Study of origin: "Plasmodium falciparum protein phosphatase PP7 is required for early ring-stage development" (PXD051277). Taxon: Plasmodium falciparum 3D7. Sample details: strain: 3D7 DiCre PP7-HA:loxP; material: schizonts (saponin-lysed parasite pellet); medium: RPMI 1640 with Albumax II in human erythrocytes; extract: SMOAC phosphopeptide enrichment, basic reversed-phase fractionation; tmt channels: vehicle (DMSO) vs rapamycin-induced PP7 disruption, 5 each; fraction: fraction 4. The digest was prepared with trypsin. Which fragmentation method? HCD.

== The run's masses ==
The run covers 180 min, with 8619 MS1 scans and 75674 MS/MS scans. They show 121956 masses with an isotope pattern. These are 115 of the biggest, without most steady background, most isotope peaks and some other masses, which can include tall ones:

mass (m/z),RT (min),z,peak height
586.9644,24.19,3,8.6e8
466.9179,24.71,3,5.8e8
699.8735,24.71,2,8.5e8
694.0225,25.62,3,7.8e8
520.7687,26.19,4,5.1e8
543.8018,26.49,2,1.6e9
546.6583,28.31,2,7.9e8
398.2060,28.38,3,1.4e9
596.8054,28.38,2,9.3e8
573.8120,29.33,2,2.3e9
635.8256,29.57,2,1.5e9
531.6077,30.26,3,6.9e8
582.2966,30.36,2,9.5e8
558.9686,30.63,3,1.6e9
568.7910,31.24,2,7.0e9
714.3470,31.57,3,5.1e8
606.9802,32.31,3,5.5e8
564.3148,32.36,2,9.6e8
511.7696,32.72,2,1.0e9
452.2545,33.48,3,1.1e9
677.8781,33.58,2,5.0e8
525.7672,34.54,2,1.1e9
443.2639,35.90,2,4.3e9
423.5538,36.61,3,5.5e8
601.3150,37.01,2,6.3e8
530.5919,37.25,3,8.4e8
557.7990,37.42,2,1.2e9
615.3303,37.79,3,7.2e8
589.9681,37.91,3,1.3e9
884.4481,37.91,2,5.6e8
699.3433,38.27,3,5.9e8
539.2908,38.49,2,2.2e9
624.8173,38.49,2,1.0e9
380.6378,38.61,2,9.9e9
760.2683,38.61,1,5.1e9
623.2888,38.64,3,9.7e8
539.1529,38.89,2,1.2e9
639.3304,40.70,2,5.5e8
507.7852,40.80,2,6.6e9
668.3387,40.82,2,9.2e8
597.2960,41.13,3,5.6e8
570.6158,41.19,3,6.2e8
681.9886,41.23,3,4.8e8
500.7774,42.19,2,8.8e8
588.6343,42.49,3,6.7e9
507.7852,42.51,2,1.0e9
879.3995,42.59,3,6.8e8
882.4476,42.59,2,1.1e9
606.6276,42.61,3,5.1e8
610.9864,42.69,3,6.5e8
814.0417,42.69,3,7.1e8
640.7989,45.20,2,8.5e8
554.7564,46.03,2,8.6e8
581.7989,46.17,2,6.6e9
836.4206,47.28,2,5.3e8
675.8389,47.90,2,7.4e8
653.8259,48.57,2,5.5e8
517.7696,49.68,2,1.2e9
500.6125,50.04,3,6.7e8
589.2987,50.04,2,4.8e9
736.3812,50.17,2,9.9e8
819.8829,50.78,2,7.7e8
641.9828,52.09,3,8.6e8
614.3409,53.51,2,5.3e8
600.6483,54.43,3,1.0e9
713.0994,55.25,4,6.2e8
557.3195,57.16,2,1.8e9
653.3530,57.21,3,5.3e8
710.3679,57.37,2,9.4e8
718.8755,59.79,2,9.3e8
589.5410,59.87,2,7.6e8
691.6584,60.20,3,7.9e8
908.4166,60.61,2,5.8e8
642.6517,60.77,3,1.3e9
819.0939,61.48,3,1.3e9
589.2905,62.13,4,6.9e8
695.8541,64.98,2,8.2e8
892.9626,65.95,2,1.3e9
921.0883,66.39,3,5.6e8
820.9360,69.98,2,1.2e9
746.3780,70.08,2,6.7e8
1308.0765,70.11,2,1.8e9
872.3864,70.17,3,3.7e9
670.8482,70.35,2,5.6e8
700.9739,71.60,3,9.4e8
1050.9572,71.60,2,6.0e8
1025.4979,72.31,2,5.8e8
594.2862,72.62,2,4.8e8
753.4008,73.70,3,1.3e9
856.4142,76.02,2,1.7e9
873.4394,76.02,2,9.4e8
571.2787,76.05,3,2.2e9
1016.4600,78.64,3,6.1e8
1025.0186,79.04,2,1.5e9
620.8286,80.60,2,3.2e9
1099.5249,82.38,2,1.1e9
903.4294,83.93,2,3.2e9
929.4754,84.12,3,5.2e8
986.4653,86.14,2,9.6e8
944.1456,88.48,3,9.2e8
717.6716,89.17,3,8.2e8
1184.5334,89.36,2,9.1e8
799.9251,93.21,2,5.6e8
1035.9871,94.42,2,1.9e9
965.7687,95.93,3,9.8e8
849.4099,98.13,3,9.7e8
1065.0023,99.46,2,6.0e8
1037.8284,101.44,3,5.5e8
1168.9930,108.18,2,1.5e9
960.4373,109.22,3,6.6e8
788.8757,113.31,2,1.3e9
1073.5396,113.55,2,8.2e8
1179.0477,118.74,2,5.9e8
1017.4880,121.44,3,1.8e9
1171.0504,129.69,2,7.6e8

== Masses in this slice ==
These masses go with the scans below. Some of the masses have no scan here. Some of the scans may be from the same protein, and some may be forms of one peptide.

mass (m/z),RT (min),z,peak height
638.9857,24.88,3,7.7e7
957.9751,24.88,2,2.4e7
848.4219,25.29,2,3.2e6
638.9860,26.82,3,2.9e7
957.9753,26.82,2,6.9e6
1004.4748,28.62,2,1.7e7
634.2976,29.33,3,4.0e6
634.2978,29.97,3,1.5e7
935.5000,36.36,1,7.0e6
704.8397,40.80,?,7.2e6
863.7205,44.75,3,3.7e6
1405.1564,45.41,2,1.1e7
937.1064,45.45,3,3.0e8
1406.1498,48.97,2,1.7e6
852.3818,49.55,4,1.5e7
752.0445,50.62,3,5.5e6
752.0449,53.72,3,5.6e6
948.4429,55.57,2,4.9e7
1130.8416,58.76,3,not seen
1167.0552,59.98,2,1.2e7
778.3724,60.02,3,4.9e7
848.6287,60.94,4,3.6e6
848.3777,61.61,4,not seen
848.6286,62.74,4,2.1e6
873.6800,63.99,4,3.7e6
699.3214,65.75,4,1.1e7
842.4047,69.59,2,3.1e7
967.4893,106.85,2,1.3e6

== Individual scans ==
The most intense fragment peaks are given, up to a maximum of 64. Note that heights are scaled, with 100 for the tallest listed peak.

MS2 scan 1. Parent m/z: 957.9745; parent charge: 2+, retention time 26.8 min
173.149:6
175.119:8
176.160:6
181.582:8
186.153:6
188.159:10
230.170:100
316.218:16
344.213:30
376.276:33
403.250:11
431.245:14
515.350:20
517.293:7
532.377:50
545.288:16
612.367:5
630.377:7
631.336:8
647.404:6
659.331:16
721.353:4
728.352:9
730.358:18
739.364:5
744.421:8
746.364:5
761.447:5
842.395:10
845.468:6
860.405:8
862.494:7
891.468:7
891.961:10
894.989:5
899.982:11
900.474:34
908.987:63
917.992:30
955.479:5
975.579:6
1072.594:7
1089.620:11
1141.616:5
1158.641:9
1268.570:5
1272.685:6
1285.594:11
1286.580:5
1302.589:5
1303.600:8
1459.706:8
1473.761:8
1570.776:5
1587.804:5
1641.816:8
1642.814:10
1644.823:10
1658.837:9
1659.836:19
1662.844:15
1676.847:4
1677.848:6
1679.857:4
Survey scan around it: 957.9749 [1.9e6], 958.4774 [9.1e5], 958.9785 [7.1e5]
Top candidate: (tmt)-NSNNS(ph)NLTNDRK(tmt) (prob. 99%)
Peak identities: 230.170 cleaved tag, 908.987 prec-H3PO4^2, 532.377 y2, 376.276 y1, 344.213 b1, 515.350 y2-NH3, 659.331 b4, 545.288 b3, 316.218 a1, 431.245 b2, 1285.594 b10-H3PO4, 1089.620 y7, 403.250 a2, 842.395 b6-H3PO4, 728.352 b5-H3PO4, 1158.641 y8-H3PO4, 631.336 a4, 744.421 y4-NH3, 1473.761 y11-H3PO4, 630.377 y3-NH3, 517.293 a3, 1072.594 y7-NH3, 862.494 y5, 1272.685 y9-H3PO4, 845.468 y5-NH3, 647.404 y3, 975.579 y6, 955.479 b7-H3PO4, 761.447 y4, 721.353 b11-H3PO4^2

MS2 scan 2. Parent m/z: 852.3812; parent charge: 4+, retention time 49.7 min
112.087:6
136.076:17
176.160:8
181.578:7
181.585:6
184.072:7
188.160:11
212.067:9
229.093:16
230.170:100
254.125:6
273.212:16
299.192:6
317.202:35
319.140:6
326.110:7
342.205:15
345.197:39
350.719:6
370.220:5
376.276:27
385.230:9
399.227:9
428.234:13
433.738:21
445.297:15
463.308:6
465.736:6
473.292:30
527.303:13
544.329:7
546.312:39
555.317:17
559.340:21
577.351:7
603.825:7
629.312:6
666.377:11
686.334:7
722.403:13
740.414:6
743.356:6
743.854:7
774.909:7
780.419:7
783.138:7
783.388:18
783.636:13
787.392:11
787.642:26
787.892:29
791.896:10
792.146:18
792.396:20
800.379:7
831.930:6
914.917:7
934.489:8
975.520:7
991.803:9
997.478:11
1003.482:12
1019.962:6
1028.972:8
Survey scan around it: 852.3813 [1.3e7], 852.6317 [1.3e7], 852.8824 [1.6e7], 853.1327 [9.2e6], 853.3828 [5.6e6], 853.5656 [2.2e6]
Top candidate: (tmt)-DM(ox)VRNS(ph)Y(ph)NNNNNNNIDVNRYNSK(tmt) (prob. 70%); (tmt)-DM(ox)VRNS(ph)YNNNNNNNIDVNRYNS(ph)K(tmt) (prob. 15%)
Positional isomers that this scan does not fully resolve.
Peak identities under the best match: 230.170 cleaved tag, 546.312 y7-H2O^2, 345.197 b1, 317.202 a1, 376.276 y1, 559.340 y3-H2O, 136.076 Imm-Y, 555.317 y7^2, 445.297 y2-H2O, 722.403 y4-H2O, 428.234 b2-CH4SO, 527.303 b3-CH4SO, 577.351 y3, 603.825 y8-H2O^2, 774.909 y11-NH3^2, 465.736 b6-H3PO4^2, 831.930 y12-NH3^2, 740.414 y4, 463.308 y2, 112.087 Imm-R-NH3, 370.220 internal-VRN

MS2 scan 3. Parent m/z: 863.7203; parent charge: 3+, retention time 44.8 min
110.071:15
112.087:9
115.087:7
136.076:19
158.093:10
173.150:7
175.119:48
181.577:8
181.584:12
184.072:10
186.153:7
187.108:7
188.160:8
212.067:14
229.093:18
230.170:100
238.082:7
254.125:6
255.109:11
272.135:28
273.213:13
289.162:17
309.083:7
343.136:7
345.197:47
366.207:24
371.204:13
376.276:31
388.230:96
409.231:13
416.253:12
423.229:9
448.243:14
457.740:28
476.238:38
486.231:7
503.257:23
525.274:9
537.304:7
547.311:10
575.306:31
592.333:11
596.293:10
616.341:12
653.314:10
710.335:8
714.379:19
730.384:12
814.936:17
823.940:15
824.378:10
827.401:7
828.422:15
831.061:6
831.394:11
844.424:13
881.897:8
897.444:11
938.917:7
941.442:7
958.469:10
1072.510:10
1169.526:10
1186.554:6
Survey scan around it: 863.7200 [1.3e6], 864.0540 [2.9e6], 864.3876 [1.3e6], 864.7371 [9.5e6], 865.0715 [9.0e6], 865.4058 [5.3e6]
Top candidate: (tmt)-DMVRNS(ph)YNNNNNNNIDVNR (prob. 99%)
Peak identities: 230.170 cleaved tag, 388.230 y3, 175.119 y1, 345.197 b1, 476.238 b2, 575.306 b3, 272.135 y2-NH3, 457.740 b6-H3PO4^2, 366.207 b4^2, 503.257 y4, 136.076 Imm-Y, 714.379 b4-NH3, 229.093 internal-NN, 289.162 y2, 828.422 b5-NH3, 448.243 a2, 371.204 y3-NH3, 844.424 y7, 730.384 y6, 616.341 y5, 831.394 prec-H3PO4^3+i, 824.378 b12-H3PO4^2, 958.469 y8, 547.311 a3, 653.314 b9-H3PO4^2, 1072.510 y9, 596.293 b8-H3PO4^2, 1169.526 y10-NH3, 158.093 y1-NH3, 423.229 b5^2, 112.087 Imm-R-NH3, 710.335 b10-H3PO4^2, 827.401 y7-NH3, 343.136 internal-NNN, 486.231 y4-NH3, 941.442 y8-NH3, 831.061 prec-H3PO4^3, 1186.554 y10

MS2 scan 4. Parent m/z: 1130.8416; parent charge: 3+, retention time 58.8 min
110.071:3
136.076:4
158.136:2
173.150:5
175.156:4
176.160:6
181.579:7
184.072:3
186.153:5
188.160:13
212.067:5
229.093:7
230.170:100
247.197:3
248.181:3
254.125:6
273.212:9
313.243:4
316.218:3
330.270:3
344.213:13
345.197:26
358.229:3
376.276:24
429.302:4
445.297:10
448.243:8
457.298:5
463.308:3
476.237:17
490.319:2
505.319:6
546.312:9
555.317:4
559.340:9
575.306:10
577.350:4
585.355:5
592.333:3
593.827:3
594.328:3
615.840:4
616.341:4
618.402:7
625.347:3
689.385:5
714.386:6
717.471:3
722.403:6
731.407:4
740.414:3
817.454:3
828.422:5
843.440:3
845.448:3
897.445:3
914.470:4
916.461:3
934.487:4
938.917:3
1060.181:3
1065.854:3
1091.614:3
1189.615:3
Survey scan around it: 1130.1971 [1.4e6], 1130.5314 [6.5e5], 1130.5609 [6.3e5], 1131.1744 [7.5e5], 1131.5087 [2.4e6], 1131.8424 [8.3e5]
Relative to scan 3, the neutral mass is about 801.36 Da heavier. The peaks in common include that scan's b1, b2 and b3.
Top candidate: (tmt)-DMVRNS(ph)YNNNNNNNIDVNRYNS(ph)K(tmt) (prob. 65%); (tmt)-DMVRNS(ph)Y(ph)NNNNNNNIDVNRYNSK(tmt) (prob. 25%); (tmt)-DMVRNSY(ph)NNNNNNNIDVNRYNS(ph)K(tmt) (prob. 10%)
Positional isomers that this scan does not fully resolve.
Peak identities under the best match: 230.170 cleaved tag, 345.197 b1, 376.276 y1, 476.237 b2, 575.306 b3, 445.297 y2-H3PO4, 546.312 y7-H3PO4^2, 559.340 y3-H3PO4, 448.243 a2, 722.403 y4-H3PO4, 714.386 b4-NH3, 828.422 b5-NH3, 731.407 b4, 136.076 Imm-Y, 914.470 b6-H3PO4, 1091.614 y7-H3PO4, 845.448 b5, 817.454 a5

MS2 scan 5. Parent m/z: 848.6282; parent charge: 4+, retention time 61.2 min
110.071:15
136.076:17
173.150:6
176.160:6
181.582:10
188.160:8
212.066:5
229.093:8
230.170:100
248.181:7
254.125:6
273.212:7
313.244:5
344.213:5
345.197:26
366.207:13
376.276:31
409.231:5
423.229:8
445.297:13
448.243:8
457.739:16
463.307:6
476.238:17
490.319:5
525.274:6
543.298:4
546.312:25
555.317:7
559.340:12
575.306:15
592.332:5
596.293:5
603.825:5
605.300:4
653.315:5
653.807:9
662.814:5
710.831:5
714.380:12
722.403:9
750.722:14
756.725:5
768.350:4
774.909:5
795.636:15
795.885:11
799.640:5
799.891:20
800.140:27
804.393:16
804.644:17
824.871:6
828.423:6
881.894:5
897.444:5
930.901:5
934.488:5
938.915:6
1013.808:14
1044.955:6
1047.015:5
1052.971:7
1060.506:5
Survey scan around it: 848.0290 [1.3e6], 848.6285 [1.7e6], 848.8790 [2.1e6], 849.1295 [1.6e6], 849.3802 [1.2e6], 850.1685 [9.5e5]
Top candidate: (tmt)-DMVRNS(ph)YNNN(deam)NNNNIDVNRY(ph)NSK(tmt) (prob. 35%); (tmt)-DMVRNS(ph)YNN(deam)NNNNNIDVNRY(ph)NSK(tmt) (prob. 30%); (tmt)-DMVRNS(ph)YNNNNN(deam)NNIDVNRY(ph)NSK(tmt) (prob. 10%); (tmt)-DMVRNS(ph)YNNNN(deam)NNNIDVNRY(ph)NSK(tmt) (prob. 5%); another sequence or form (prob. 20%)
Peak identities under the best match: 230.170 cleaved tag, 376.276 y1, 345.197 b1, 476.238 b2, 136.076 Imm-Y, 457.739 b6-H3PO4^2, 575.306 b3, 366.207 b4^2, 445.297 y2-H2O, 559.340 y3-H2O, 714.380 b4-NH3, 423.229 b5^2, 448.243 a2, 1052.971 b16-H3PO4^2, 828.423 b5-NH3, 824.871 b12-H3PO4^2, 938.915 b14-H3PO4^2, 463.307 y2, 596.293 b8-H3PO4^2, 710.831 b10-H3PO4^2, 881.894 b13-H3PO4^2, 653.315 b9-H3PO4^2

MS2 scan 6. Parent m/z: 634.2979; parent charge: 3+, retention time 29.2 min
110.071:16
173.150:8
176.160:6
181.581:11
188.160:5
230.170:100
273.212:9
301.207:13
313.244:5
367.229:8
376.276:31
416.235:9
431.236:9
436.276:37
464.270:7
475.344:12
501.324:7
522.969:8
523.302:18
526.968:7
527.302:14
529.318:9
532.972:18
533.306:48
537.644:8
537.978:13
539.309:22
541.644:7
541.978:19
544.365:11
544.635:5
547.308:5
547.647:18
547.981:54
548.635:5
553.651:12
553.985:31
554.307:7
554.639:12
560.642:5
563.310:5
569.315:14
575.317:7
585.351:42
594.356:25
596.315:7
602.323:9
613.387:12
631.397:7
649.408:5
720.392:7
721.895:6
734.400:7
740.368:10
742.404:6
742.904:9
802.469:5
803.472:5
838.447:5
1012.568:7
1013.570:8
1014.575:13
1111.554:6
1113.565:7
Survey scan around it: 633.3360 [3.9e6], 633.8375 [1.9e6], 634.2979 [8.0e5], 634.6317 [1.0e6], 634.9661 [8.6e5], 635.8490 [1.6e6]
Top candidate: (tmt)-AYM(ox)TS(ph)RHSS(ph)VK(tmt) (prob. 30%); (tmt)-AYM(ox)T(ph)S(ph)RHSSVK(tmt) (prob. 30%); (tmt)-AYM(ox)T(ph)SRHSS(ph)VK(tmt) (prob. 20%); another sequence or form (prob. 20%)
Positional isomers that this scan does not fully resolve.
Peak identities under the best match: 230.170 cleaved tag, 436.276 a2, 376.276 y1, 110.071 Imm-H, 301.207 b1, 475.344 y2, 544.365 y3-H3PO4, 273.212 a1, 464.270 b2, 631.397 y4-H3PO4, 547.308 b3-CH4SO

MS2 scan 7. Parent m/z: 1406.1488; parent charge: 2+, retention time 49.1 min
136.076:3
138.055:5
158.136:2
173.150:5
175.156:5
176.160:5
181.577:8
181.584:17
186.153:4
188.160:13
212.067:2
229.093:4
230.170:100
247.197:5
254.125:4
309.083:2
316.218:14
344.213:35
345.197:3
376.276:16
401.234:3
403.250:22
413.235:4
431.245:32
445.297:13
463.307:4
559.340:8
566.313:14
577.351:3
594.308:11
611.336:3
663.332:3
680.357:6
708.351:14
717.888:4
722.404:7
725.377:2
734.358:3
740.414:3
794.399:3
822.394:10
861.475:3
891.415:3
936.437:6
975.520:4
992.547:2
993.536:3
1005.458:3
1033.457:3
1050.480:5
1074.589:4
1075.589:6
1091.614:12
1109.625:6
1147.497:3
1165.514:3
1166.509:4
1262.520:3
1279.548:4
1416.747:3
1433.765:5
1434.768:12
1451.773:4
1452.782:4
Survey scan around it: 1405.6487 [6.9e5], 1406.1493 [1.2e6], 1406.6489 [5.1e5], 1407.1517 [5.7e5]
Top candidate: (tmt)-NSYNNNNNNNIDVNRYNS(ph)K(tmt) picked at isotope +2 (prob. 80%); another sequence or form (prob. 20%)
Peak identities: 230.170 cleaved tag, 344.213 b1, 431.245 b2, 403.250 a2, 376.276 y1, 566.313 a3, 708.351 b4, 316.218 a1, 445.297 y2-H3PO4, 1434.768 y10-H3PO4+i, 1091.614 y7-H3PO4, 594.308 b3, 822.394 b5, 559.340 y3-H3PO4, 722.404 y4-H3PO4, 680.357 a4, 936.437 b6, 1433.765 y10-H3PO4, 1050.480 b7, 229.093 internal-NN, 413.235 b2-H2O, 136.076 Imm-Y, 1147.497 b8-NH3, 1033.457 b7-NH3, 794.399 a5, 992.547 y6-H3PO4

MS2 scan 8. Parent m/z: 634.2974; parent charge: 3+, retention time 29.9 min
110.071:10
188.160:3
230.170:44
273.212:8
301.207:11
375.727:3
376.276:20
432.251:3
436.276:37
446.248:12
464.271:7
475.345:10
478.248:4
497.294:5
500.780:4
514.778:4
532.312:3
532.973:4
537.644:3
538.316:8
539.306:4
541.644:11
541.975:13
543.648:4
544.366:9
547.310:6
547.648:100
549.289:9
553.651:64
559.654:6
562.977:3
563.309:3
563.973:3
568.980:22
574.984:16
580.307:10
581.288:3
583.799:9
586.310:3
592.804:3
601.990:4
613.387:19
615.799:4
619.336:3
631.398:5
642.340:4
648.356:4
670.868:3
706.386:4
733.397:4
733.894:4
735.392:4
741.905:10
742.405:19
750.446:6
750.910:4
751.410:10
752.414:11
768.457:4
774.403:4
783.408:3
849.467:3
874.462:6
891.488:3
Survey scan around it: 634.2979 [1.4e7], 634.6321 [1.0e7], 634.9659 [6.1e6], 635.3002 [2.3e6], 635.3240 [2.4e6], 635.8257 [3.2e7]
Top candidate: (tmt)-AYM(ox)TS(ph)RHSS(ph)VK(tmt) (prob. 50%); (tmt)-AYM(ox)T(ph)SRHSS(ph)VK(tmt) (prob. 40%)
Positional isomers that this scan does not fully resolve.
Peak identities under the best match: 230.170 cleaved tag, 436.276 a2, 376.276 y1, 301.207 b1, 110.071 Imm-H, 475.345 y2, 544.366 y3-H3PO4, 273.212 a1, 464.271 b2, 547.310 b3-CH4SO, 631.398 y4-H3PO4, 642.340 y3, 768.457 y5-H3PO4, 648.356 b4-CH4SO, 581.288 b8-H3PO4^2

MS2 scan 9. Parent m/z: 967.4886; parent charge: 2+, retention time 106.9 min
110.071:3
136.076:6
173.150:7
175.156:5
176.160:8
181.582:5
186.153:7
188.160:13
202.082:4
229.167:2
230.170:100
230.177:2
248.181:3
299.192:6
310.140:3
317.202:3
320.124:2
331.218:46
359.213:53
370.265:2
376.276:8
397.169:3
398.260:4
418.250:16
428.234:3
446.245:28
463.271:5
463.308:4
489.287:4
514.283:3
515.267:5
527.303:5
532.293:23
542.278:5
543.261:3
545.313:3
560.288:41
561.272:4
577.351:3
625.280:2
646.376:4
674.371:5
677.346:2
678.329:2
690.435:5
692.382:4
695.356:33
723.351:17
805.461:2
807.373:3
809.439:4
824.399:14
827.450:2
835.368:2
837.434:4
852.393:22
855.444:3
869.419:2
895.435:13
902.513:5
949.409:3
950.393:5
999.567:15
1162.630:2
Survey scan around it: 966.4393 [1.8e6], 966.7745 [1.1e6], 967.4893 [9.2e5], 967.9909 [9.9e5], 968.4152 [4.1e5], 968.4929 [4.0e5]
Top candidate: (tmt)-S(ph)VEFYPPDINSK(tmt) (prob. 90%)
Peak identities: 230.170 cleaved tag, 999.567 y7, 376.276 y1, 136.076 Imm-Y, 527.303 b3-H3PO4, 690.435 y4, 674.371 b4-H3PO4, 902.513 y6, 463.308 y2, 398.260 b2-H3PO4, 837.434 b5-H3PO4, 577.351 y3, 397.169 b1, 625.280 b3, 805.461 y5, 1162.630 y8

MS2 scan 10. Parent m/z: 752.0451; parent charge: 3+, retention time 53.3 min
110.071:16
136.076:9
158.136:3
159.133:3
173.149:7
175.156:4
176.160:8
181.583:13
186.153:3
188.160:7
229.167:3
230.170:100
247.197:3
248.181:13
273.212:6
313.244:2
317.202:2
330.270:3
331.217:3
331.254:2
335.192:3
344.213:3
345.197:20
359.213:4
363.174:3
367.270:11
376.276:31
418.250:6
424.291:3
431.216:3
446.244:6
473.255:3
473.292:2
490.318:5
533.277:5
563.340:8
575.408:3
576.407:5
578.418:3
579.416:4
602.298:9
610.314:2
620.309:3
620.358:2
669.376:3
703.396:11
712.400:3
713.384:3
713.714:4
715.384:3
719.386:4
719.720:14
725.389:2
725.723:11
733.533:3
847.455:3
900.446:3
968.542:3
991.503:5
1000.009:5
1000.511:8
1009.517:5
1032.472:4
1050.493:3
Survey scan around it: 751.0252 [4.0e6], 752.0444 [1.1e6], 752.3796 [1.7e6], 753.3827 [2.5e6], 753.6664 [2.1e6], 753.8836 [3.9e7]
Top candidate: (tmt)-DTSSIS(ph)N(deam)DYNNK(tmt)K(tmt) (prob. 55%); (tmt)-DTSSIS(ph)NDYN(deam)NK(tmt)K(tmt) (prob. 5%); another sequence or form (prob. 40%)
Peak identities under the best match: 230.170 cleaved tag, 376.276 y1, 345.197 b1, 367.270 y2^2, 136.076 Imm-Y, 602.298 b4-H2O, 446.244 b2, 418.250 a2, 533.277 b3, 719.386 prec-H3PO4^3, 1032.472 b8-H3PO4, 620.309 b4, 424.291 y3^2, 715.384 b5-H2O, 733.533 y2, 620.358 y6^2, 317.202 a1

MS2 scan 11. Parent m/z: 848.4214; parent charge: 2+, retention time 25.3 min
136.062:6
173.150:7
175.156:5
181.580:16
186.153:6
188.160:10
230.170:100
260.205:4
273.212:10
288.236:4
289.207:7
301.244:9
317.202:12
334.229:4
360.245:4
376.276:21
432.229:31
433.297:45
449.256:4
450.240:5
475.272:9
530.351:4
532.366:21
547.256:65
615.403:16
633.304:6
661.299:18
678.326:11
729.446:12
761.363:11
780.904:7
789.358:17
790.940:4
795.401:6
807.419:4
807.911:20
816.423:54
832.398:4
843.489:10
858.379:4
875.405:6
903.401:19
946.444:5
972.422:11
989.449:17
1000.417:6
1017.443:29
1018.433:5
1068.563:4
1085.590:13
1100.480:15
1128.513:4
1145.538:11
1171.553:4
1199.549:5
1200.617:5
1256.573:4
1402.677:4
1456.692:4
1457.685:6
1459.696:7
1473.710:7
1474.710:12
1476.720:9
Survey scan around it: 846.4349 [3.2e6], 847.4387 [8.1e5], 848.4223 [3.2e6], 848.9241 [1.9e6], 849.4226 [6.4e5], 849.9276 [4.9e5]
Top candidate: (tmt)-SDDNQNNM(ox)VGK(tmt) (prob. 99%)
Peak identities: 230.170 cleaved tag, 547.256 b3, 816.423 prec-CH4SO^2, 433.297 y2, 432.229 b2, 1017.443 b7, 376.276 y1, 532.366 y3, 903.401 b6, 661.299 b4, 789.358 b5, 989.449 a7, 615.403 y4-CH4SO, 1100.480 b8-CH4SO, 1085.590 y8-CH4SO, 729.446 y5-CH4SO, 317.202 b1, 761.363 a5, 843.489 y6-CH4SO, 289.207 a1, 875.405 a6, 1000.417 b7-NH3, 633.304 a4, 1199.549 b9-CH4SO, 1200.617 y9-CH4SO, 1256.573 b10-CH4SO

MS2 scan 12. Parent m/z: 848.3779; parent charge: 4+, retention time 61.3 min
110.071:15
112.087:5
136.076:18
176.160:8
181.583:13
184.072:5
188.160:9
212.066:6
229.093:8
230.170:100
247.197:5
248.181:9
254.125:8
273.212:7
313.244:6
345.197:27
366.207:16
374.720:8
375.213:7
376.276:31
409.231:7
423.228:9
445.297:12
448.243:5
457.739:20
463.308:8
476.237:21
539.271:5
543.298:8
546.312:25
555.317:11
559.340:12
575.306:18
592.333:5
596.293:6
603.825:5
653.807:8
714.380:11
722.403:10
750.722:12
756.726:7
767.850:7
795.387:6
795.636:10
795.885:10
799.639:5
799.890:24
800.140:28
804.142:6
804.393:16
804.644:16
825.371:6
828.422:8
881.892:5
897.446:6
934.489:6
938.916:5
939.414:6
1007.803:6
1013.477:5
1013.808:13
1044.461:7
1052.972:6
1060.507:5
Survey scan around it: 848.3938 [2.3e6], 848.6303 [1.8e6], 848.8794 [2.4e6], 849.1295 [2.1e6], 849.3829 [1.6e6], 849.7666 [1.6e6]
Compared with scan 3, the neutral mass is about 801.34 Da heavier. The peaks in common include that scan's b1, b2, b3, b4^2 and b5^2.
Top candidate: (tmt)-DMVRNS(ph)YNNNNNNNIDVNRYNS(ph)K(tmt) (prob. 90%)
Peak identities: 230.170 cleaved tag, 376.276 y1, 345.197 b1, 546.312 y7-H3PO4^2, 476.237 b2, 457.739 b6-H3PO4^2, 575.306 b3, 136.076 Imm-Y, 366.207 b4^2, 559.340 y3-H3PO4, 445.297 y2-H3PO4, 714.380 b4-NH3, 722.403 y4-H3PO4, 423.228 b5^2, 828.422 b5-NH3, 939.414 y20^3, 596.293 b8-H3PO4^2, 448.243 a2, 603.825 y8-H3PO4^2, 112.087 Imm-R-NH3, 539.271 b7-H3PO4^2

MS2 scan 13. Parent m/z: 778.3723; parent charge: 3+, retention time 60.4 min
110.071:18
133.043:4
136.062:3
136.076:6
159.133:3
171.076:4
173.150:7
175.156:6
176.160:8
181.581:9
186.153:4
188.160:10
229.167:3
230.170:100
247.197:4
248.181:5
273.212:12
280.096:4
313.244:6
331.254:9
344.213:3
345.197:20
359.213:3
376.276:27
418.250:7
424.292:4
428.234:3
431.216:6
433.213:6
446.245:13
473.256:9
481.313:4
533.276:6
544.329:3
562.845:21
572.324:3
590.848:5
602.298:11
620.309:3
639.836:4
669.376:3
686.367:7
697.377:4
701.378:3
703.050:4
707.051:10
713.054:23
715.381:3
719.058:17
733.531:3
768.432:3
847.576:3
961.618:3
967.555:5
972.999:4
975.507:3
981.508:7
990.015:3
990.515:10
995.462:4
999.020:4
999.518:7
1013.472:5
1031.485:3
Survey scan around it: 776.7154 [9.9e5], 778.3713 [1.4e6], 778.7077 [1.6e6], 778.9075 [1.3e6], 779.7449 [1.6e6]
Top candidate: (tmt)-DTSS(ph)IS(ph)NDYNNK(tmt)K(tmt) (prob. 70%); (tmt)-DTSSIS(ph)NDY(ph)NNK(tmt)K(tmt) (prob. 20%); (tmt)-DTSS(ph)ISNDY(ph)NNK(tmt)K(tmt) (prob. 5%)
Positional isomers that this scan does not fully resolve.
Peak identities under the best match: 230.170 cleaved tag, 376.276 y1, 562.845 y5^2, 345.197 b1, 446.245 b2, 602.298 b4-H3PO4, 418.250 a2, 136.076 Imm-Y, 533.276 b3, 424.292 y3^2, 481.313 y4^2, 428.234 b2-H2O, 715.381 b5-H3PO4, 733.531 y2, 847.576 y3, 768.432 y9-H3PO4^2, 961.618 y4

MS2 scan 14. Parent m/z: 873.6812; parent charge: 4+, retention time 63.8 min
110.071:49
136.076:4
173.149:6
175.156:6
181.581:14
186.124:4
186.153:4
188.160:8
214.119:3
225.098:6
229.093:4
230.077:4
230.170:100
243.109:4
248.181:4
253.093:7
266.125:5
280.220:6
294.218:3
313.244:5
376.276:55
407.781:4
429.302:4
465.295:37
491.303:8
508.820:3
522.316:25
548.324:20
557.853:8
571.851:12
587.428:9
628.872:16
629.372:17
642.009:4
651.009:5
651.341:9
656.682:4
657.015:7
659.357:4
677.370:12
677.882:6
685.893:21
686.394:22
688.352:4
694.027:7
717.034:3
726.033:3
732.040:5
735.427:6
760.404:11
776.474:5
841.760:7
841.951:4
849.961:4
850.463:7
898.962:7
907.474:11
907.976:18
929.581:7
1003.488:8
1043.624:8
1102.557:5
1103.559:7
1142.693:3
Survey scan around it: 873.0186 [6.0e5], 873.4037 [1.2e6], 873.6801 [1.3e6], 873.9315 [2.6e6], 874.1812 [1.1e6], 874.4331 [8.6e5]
Top candidate: (tmt)-K(tmt)INDNVNNVNDDHQNVVENT(ph)EGDK(tmt) (prob. 99%)
Peak identities: 230.170 cleaved tag, 376.276 y1, 110.071 Imm-H, 465.295 b4^2, 522.316 b5^2, 686.394 b8^2+i, 685.893 b8^2, 548.324 y3, 907.976 b12^2+i, 629.372 b7^2+i, 628.872 b7^2, 677.370 y4, 571.851 b6^2, 907.474 b12^2, 760.404 y5-H3PO4, 587.428 b1, 651.341 b13^3+i, 491.303 y2, 1003.488 y7-H3PO4, 1043.624 b5, 898.962 b12-NH3^2, 253.093 internal-DH, 929.581 b4, 850.463 b11^2+i, 1103.559 y8-H3PO4+i, 735.427 b9^2, 225.098 internal-DH-CO, 651.009 b13^3, 266.125 internal-HQ, 1102.557 y8-H3PO4, 407.781 b3^2, 229.093 internal-NN, 849.961 b11^2, 243.109 internal-QN, 186.124 internal-NV-CO, 230.077 internal-ND, 659.357 y4-H2O, 214.119 internal-NV, 1142.693 b6, 294.218 b1^2

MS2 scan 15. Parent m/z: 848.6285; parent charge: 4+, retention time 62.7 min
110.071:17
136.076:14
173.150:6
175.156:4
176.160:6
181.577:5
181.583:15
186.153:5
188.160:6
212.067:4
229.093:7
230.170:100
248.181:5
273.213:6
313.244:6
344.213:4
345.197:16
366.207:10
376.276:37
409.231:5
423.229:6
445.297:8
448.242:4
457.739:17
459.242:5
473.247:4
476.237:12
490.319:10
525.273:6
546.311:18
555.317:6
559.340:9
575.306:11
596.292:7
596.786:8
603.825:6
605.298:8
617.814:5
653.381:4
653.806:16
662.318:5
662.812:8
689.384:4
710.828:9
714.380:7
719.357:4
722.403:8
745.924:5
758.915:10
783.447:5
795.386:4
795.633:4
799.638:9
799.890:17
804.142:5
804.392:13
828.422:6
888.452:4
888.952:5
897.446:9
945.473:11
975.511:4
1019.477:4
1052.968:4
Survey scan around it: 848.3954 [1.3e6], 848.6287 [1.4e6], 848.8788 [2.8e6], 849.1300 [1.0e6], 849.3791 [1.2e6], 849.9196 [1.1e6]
Top candidate: (tmt)-DMVRNS(ph)YNNNNNNNIDVNRYNS(ph)K(tmt) picked at isotope +1 (prob. 70%); another sequence or form (prob. 30%)
Peak identities: 230.170 cleaved tag, 376.276 y1, 546.311 y7-H3PO4^2, 457.739 b6-H3PO4^2, 345.197 b1, 136.076 Imm-Y, 476.237 b2, 575.306 b3, 945.473 y14-H3PO4^2, 366.207 b4^2, 559.340 y3-H3PO4, 722.403 y4-H3PO4, 445.297 y2-H3PO4, 714.380 b4-NH3, 596.292 b8-H3PO4^2, 423.229 b5^2, 828.422 b5-NH3, 603.825 y8-H3PO4^2, 888.952 y13-H3PO4^2+i, 888.452 y13-H3PO4^2, 448.242 a2

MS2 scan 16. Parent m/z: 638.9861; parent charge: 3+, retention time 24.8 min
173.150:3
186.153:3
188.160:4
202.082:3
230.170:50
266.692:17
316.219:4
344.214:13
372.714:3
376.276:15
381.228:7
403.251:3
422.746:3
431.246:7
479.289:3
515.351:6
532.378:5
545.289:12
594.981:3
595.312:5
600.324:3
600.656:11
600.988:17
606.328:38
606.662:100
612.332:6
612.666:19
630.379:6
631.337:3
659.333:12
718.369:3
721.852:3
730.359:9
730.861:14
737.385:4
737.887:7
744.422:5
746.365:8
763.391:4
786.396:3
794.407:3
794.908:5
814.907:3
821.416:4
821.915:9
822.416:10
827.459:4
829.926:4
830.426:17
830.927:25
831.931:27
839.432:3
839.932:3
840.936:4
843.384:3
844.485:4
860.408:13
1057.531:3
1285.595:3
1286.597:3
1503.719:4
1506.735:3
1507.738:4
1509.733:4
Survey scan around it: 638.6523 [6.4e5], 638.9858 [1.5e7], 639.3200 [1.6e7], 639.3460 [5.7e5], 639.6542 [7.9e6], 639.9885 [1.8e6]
The same neutral mass as scan 1, in a different charge state, but 2 min earlier. A modification may sit on another residue here, which would move the fragments between the two sites. The peaks in common include that scan's b1, b2, b3, b4, y1 and y2.
Top candidate: (tmt)-NSNNSNLT(ph)NDRK(tmt) (prob. 99%)
Peak identities: 230.170 cleaved tag, 606.328 prec-H3PO4^3, 266.692 y2^2, 376.276 y1, 860.408 b6, 344.214 b1, 545.289 b3, 659.333 b4, 746.365 b5, 431.246 b2, 381.228 y4^2, 515.351 y2-NH3, 630.379 y3-NH3, 532.378 y2, 744.422 y4-NH3, 316.219 a1, 844.485 y5-H3PO4, 737.385 y11-H3PO4^2, 718.369 a5, 372.714 y4-NH3^2, 1286.597 b10-H3PO4+i, 631.337 a4, 403.251 a2, 843.384 b6-NH3, 1285.595 b10-H3PO4, 422.746 y5-H3PO4^2, 479.289 y6-H3PO4^2

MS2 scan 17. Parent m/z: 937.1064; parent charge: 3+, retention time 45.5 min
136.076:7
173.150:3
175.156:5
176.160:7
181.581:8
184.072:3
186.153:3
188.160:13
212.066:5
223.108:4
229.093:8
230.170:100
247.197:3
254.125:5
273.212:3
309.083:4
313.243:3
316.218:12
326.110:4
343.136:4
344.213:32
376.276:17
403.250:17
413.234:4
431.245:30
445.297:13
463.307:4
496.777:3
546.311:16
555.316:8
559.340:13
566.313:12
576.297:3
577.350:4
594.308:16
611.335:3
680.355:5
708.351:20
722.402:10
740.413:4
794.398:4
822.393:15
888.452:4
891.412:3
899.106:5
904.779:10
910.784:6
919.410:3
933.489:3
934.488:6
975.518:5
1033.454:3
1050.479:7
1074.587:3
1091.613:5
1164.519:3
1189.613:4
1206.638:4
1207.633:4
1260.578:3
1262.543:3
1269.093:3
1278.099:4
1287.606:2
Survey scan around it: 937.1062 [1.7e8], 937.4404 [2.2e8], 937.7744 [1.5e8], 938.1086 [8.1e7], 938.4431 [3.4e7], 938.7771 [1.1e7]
Top candidate: (tmt)-NSYNNNNNNNIDVNRYNS(ph)K(tmt) (prob. 99%)
Peak identities: 230.170 cleaved tag, 344.213 b1, 431.245 b2, 708.351 b4, 376.276 y1, 403.250 a2, 594.308 b3, 546.311 y7-H3PO4^2, 822.393 b5, 445.297 y2-H3PO4, 559.340 y3-H3PO4, 566.313 a3, 316.218 a1, 722.402 y4-H3PO4, 229.093 internal-NN, 136.076 Imm-Y, 1050.479 b7, 1091.613 y7-H3PO4, 680.355 a4, 888.452 y13-H3PO4^2, 1207.633 y8-H3PO4+i, 1206.638 y8-H3PO4, 343.136 internal-NNN, 794.398 a5, 413.234 b2-H2O, 1164.519 b8, 919.410 b6-NH3, 1033.454 b7-NH3, 496.777 y6-H3PO4^2, 576.297 b3-H2O

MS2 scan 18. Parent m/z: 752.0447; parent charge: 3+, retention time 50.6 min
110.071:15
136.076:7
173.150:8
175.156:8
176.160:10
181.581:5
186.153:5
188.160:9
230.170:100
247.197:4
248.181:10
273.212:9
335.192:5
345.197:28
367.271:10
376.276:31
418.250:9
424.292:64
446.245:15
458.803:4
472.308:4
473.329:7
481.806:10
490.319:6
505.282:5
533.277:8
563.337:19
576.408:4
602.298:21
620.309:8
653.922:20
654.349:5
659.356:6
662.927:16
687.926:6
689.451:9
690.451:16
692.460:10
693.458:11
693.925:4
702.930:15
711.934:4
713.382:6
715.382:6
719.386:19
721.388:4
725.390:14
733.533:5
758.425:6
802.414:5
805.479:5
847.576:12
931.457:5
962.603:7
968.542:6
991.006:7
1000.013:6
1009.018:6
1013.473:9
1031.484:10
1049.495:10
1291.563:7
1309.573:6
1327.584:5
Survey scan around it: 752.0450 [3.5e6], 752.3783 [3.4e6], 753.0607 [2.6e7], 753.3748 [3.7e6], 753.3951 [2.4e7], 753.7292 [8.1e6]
Top candidate: (tmt)-DTSSISNDY(ph)N(deam)NK(tmt)K(tmt) (prob. 90%)
Peak identities: 230.170 cleaved tag, 424.292 y3^2, 376.276 y1, 345.197 b1, 602.298 b4-H2O, 719.386 prec-H3PO4^3, 446.245 b2, 847.576 y3, 481.806 y4^2, 367.271 y2^2, 1031.484 b8-H2O, 1049.495 b8, 418.250 a2, 533.277 b3, 620.309 b4, 136.076 Imm-Y, 962.603 y4, 715.382 b5-H2O, 733.533 y2, 505.282 a3, 802.414 b6-H2O

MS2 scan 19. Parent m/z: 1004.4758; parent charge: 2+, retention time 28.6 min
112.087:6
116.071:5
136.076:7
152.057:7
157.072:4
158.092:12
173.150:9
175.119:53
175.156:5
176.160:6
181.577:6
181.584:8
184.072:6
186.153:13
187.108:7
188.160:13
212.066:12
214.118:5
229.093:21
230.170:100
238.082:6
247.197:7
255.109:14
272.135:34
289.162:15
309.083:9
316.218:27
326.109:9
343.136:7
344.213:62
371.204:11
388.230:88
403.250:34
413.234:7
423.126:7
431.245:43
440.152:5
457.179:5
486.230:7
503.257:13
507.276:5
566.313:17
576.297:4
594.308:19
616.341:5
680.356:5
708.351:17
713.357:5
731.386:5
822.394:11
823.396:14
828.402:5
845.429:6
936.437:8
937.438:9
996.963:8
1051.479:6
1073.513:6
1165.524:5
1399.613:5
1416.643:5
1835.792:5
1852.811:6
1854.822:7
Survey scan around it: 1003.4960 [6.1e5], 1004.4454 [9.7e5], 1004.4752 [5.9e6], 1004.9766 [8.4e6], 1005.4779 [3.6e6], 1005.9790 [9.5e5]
Relative to scan 3, this peptide measures about 581.20 Da lighter. Shared peaks include that scan's y1, y2, y3, y4 and y5.
Top candidate: (tmt)-NSYNNNNNNNIDVNR (prob. 99%)
Peak identities: 230.170 cleaved tag, 388.230 y3, 344.213 b1, 175.119 y1, 431.245 b2, 272.135 y2-NH3, 403.250 a2, 316.218 a1, 229.093 internal-NN, 594.308 b3, 708.351 b4, 566.313 a3, 289.162 y2, 503.257 y4, 158.092 y1-NH3, 822.394 b5, 371.204 y3-NH3, 936.437 b6, 343.136 internal-NNN, 136.076 Imm-Y, 413.234 b2-H2O, 486.230 y4-NH3, 112.087 Imm-R-NH3, 713.357 y6-NH3, 457.179 internal-NNNN, 616.341 y5, 214.118 internal-VN, 680.356 a4, 576.297 b3-H2O

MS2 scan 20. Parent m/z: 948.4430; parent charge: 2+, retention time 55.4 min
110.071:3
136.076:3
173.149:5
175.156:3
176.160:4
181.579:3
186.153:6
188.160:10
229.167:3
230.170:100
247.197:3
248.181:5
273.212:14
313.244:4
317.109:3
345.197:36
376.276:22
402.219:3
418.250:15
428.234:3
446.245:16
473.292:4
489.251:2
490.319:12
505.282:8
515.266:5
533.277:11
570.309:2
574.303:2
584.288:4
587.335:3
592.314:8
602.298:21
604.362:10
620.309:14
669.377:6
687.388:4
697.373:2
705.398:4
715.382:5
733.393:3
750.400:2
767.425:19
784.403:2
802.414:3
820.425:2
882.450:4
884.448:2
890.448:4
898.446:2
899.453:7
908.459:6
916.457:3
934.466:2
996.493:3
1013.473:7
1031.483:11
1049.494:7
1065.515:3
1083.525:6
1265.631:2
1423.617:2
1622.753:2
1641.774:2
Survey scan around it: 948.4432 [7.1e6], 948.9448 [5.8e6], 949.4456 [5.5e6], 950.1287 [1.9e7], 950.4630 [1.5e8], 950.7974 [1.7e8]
Compared with scan 18, this peptide measures about 358.24 Da lighter. Shared peaks include scan 18's b1, b2, b3, b4 and y1. Shifted by that mass: scan 18's y4 to 604.362 (y3 here).
Top candidate: (tmt)-DTSSIS(ph)NDYNNK(tmt) (prob. 95%)
Peak identities: 230.170 cleaved tag, 345.197 b1, 376.276 y1, 602.298 b4-H2O, 767.425 y4, 446.245 b2, 418.250 a2, 620.309 b4, 490.319 y2, 533.277 b3, 1031.483 b8-H3PO4, 604.362 y3, 505.282 a3, 592.314 a4, 899.453 prec-H3PO4^2, 715.382 b5-H2O, 515.266 b3-H2O, 473.292 y2-NH3, 705.398 a5, 882.450 y5, 587.335 y3-NH3, 802.414 b6-H3PO4, 916.457 b7-H3PO4, 733.393 b5, 996.493 y6, 136.076 Imm-Y, 428.234 b2-H2O, 1065.515 y7-H3PO4, 750.400 y4-NH3, 1265.631 y9-H3PO4

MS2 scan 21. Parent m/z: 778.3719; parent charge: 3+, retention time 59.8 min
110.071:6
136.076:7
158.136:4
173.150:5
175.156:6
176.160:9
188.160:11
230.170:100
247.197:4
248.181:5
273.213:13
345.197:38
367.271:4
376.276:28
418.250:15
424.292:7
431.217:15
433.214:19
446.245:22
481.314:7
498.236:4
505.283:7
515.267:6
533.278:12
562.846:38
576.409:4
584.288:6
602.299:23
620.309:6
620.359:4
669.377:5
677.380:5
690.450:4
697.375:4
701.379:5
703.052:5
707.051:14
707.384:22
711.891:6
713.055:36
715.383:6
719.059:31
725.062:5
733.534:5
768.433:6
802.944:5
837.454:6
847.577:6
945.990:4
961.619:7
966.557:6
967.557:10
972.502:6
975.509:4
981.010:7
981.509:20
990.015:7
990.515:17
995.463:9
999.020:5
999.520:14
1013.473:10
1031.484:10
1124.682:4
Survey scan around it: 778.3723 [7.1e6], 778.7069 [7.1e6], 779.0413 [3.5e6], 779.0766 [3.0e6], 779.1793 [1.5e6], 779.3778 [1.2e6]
Against scan 18, the neutral mass is about 78.98 Da heavier. Recurring here: that scan's b1, b2, b3, y1, y2, y2^2, y3 and y3^2.
Top candidate: (tmt)-DTSS(ph)IS(ph)NDYNNK(tmt)K(tmt) (prob. 95%)
Peak identities: 230.170 cleaved tag, 562.846 y5^2, 345.197 b1, 376.276 y1, 602.299 b4-H3PO4, 446.245 b2, 418.250 a2, 533.278 b3, 505.283 a3, 424.292 y3^2, 481.314 y4^2, 136.076 Imm-Y, 961.619 y4, 768.433 y9-H3PO4^2, 847.577 y3, 711.891 y8-H3PO4^2, 715.383 b5-H3PO4, 515.267 b3-H2O, 677.380 y7^2, 733.534 y2, 1124.682 y5, 620.359 y6^2, 367.271 y2^2

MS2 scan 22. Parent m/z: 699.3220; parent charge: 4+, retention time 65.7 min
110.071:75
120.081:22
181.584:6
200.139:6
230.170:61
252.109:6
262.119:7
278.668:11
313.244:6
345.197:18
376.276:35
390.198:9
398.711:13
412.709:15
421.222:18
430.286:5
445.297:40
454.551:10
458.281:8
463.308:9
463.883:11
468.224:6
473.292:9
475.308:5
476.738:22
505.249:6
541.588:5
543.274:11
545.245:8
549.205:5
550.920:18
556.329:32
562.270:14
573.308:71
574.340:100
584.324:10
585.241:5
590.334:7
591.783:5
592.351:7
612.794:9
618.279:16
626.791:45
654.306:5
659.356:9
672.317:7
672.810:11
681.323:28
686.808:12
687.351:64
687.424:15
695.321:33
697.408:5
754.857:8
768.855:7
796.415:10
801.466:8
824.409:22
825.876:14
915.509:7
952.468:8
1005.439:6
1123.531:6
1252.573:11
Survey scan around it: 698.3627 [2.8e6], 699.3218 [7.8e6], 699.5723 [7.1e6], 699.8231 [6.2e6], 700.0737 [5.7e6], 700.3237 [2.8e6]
Top candidate: (tmt)-DIDNHQGNEHFNMNNIES(ph)K(tmt) (prob. 99%)
Peak identities: 574.340 y3-H3PO4, 110.071 Imm-H, 573.308 b3, 687.351 b4, 230.170 cleaved tag, 626.791 b9^2, 445.297 y2-H3PO4, 376.276 y1, 695.321 b10^2, 120.081 Imm-F, 476.738 b6^2, 824.409 b5, 345.197 b1, 550.920 b12^3, 618.279 b9-NH3^2, 687.424 y4-H3PO4, 412.709 b5^2, 562.270 b8^2, 825.876 b12^2, 686.808 b10-NH3^2, 1252.573 b9, 463.883 b10^3, 543.274 y2, 796.415 a5, 659.356 a4, 801.466 y5-H3PO4, 952.468 b6, 458.281 b2, 262.119 internal-FN, 768.855 b11^2, 915.509 y6-H3PO4, 672.317 y3, 252.109 internal-NH, 505.249 b7^2, 1123.531 b8, 1005.439 b15^2, 468.224 b6-NH3^2, 430.286 a2, 654.306 y3-H2O

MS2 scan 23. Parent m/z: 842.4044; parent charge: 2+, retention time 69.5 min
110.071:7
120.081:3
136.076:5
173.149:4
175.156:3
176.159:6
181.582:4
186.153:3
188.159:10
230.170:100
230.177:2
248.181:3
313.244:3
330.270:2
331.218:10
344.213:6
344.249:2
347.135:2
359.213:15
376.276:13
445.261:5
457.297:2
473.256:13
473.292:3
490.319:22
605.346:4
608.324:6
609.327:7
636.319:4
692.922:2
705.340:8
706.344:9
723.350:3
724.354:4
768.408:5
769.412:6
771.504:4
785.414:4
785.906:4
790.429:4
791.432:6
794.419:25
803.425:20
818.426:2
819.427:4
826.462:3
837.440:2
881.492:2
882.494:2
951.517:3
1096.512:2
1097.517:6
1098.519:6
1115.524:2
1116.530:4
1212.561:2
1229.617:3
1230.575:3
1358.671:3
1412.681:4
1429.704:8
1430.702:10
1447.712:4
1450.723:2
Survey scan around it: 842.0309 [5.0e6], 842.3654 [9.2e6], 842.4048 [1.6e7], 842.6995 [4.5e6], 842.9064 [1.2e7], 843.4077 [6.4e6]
Top candidate: (tmt)-ENYS(ph)IYDNK(tmt) (prob. 99%)
Peak identities: 230.170 cleaved tag, 490.319 y2, 359.213 b1, 376.276 y1, 473.256 b2, 331.218 a1, 705.340 b4-H3PO4, 608.324 a3, 136.076 Imm-Y, 768.408 y4, 445.261 a2, 605.346 y3, 636.319 b3, 473.292 y2-NH3, 818.426 b5-H3PO4, 1096.512 b7-H3PO4, 881.492 y5

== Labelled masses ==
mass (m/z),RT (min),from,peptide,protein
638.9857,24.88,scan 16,(tmt)-NSNNSNLT(ph)NDRK(tmt),Protein CINCH (Q9U0K8)
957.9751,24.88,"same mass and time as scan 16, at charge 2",(tmt)-NSNNSNLT(ph)NDRK(tmt),Protein CINCH (Q9U0K8)
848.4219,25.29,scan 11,(tmt)-SDDNQNNM(ox)VGK(tmt),Protein CINCH (Q9U0K8)
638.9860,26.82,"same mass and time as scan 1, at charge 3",(tmt)-NSNNS(ph)NLTNDRK(tmt),Protein CINCH (Q9U0K8)
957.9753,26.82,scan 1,(tmt)-NSNNS(ph)NLTNDRK(tmt),Protein CINCH (Q9U0K8)
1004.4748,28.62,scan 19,(tmt)-NSYNNNNNNNIDVNR,Protein CINCH (Q9U0K8)
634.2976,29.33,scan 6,(tmt)-AYM(ox)TS(ph)RHSS(ph)VK(tmt) (only a guess),"Protein CINCH (Q9U0K8), if the peptide is right"
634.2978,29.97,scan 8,(tmt)-AYM(ox)TS(ph)RHSS(ph)VK(tmt) (site uncertain),Protein CINCH (Q9U0K8)
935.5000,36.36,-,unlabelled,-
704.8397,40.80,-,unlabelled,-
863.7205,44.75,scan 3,(tmt)-DMVRNS(ph)YNNNNNNNIDVNR,Protein CINCH (Q9U0K8)
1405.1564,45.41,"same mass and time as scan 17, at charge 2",(tmt)-NSYNNNNNNNIDVNRYNS(ph)K(tmt),Protein CINCH (Q9U0K8)
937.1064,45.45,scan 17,(tmt)-NSYNNNNNNNIDVNRYNS(ph)K(tmt),Protein CINCH (Q9U0K8)
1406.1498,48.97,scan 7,(tmt)-NSYNNNNNNNIDVNRYNS(ph)K(tmt) picked at isotope +2 (uncertain),"Protein CINCH (Q9U0K8), if the peptide is right"
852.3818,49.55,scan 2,(tmt)-DM(ox)VRNS(ph)Y(ph)NNNNNNNIDVNRYNSK(tmt) (site uncertain),Protein CINCH (Q9U0K8)
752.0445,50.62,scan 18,(tmt)-DTSSISNDY(ph)N(deam)NK(tmt)K(tmt),Protein CINCH (Q9U0K8)
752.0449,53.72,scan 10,(tmt)-DTSSIS(ph)N(deam)DYNNK(tmt)K(tmt) (uncertain),"Protein CINCH (Q9U0K8), if the peptide is right"
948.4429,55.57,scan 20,(tmt)-DTSSIS(ph)NDYNNK(tmt),Protein CINCH (Q9U0K8)
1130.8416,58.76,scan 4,(tmt)-DMVRNS(ph)YNNNNNNNIDVNRYNS(ph)K(tmt) (site uncertain),Protein CINCH (Q9U0K8)
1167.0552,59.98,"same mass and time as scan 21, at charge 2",(tmt)-DTSS(ph)IS(ph)NDYNNK(tmt)K(tmt),Protein CINCH (Q9U0K8)
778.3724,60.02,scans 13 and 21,(tmt)-DTSS(ph)IS(ph)NDYNNK(tmt)K(tmt),Protein CINCH (Q9U0K8)
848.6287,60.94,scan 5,(tmt)-DMVRNS(ph)YNNN(deam)NNNNIDVNRY(ph)NSK(tmt) (uncertain),Protein CINCH (Q9U0K8)
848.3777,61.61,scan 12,(tmt)-DMVRNS(ph)YNNNNNNNIDVNRYNS(ph)K(tmt),Protein CINCH (Q9U0K8)
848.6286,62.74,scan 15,(tmt)-DMVRNS(ph)YNNNNNNNIDVNRYNS(ph)K(tmt) picked at isotope +1 (uncertain),"Protein CINCH (Q9U0K8), if the peptide is right"
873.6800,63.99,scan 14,(tmt)-K(tmt)INDNVNNVNDDHQNVVENT(ph)EGDK(tmt),Protein CINCH (Q9U0K8)
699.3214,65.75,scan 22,(tmt)-DIDNHQGNEHFNMNNIES(ph)K(tmt),Protein CINCH (Q9U0K8)
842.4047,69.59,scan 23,(tmt)-ENYS(ph)IYDNK(tmt),Protein CINCH (Q9U0K8)
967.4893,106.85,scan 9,(tmt)-S(ph)VEFYPPDINSK(tmt),Protein CINCH (Q9U0K8)

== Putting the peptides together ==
- Scans 1, 2, 3, 4, 5, 8, 9, 11, 12, 13, 14, 16, 17, 18, 19, 20, 21, 22 and 23: 13 peptides of Protein CINCH (PF3D7_0407800, Q9U0K8). These scans cover residues 10-21, 261-273, 363-373, 390-419, 458-481, 518-526, 552-563 and 587-609 of its 1960 residues. Scans 6, 7, 10 and 15 may belong here too.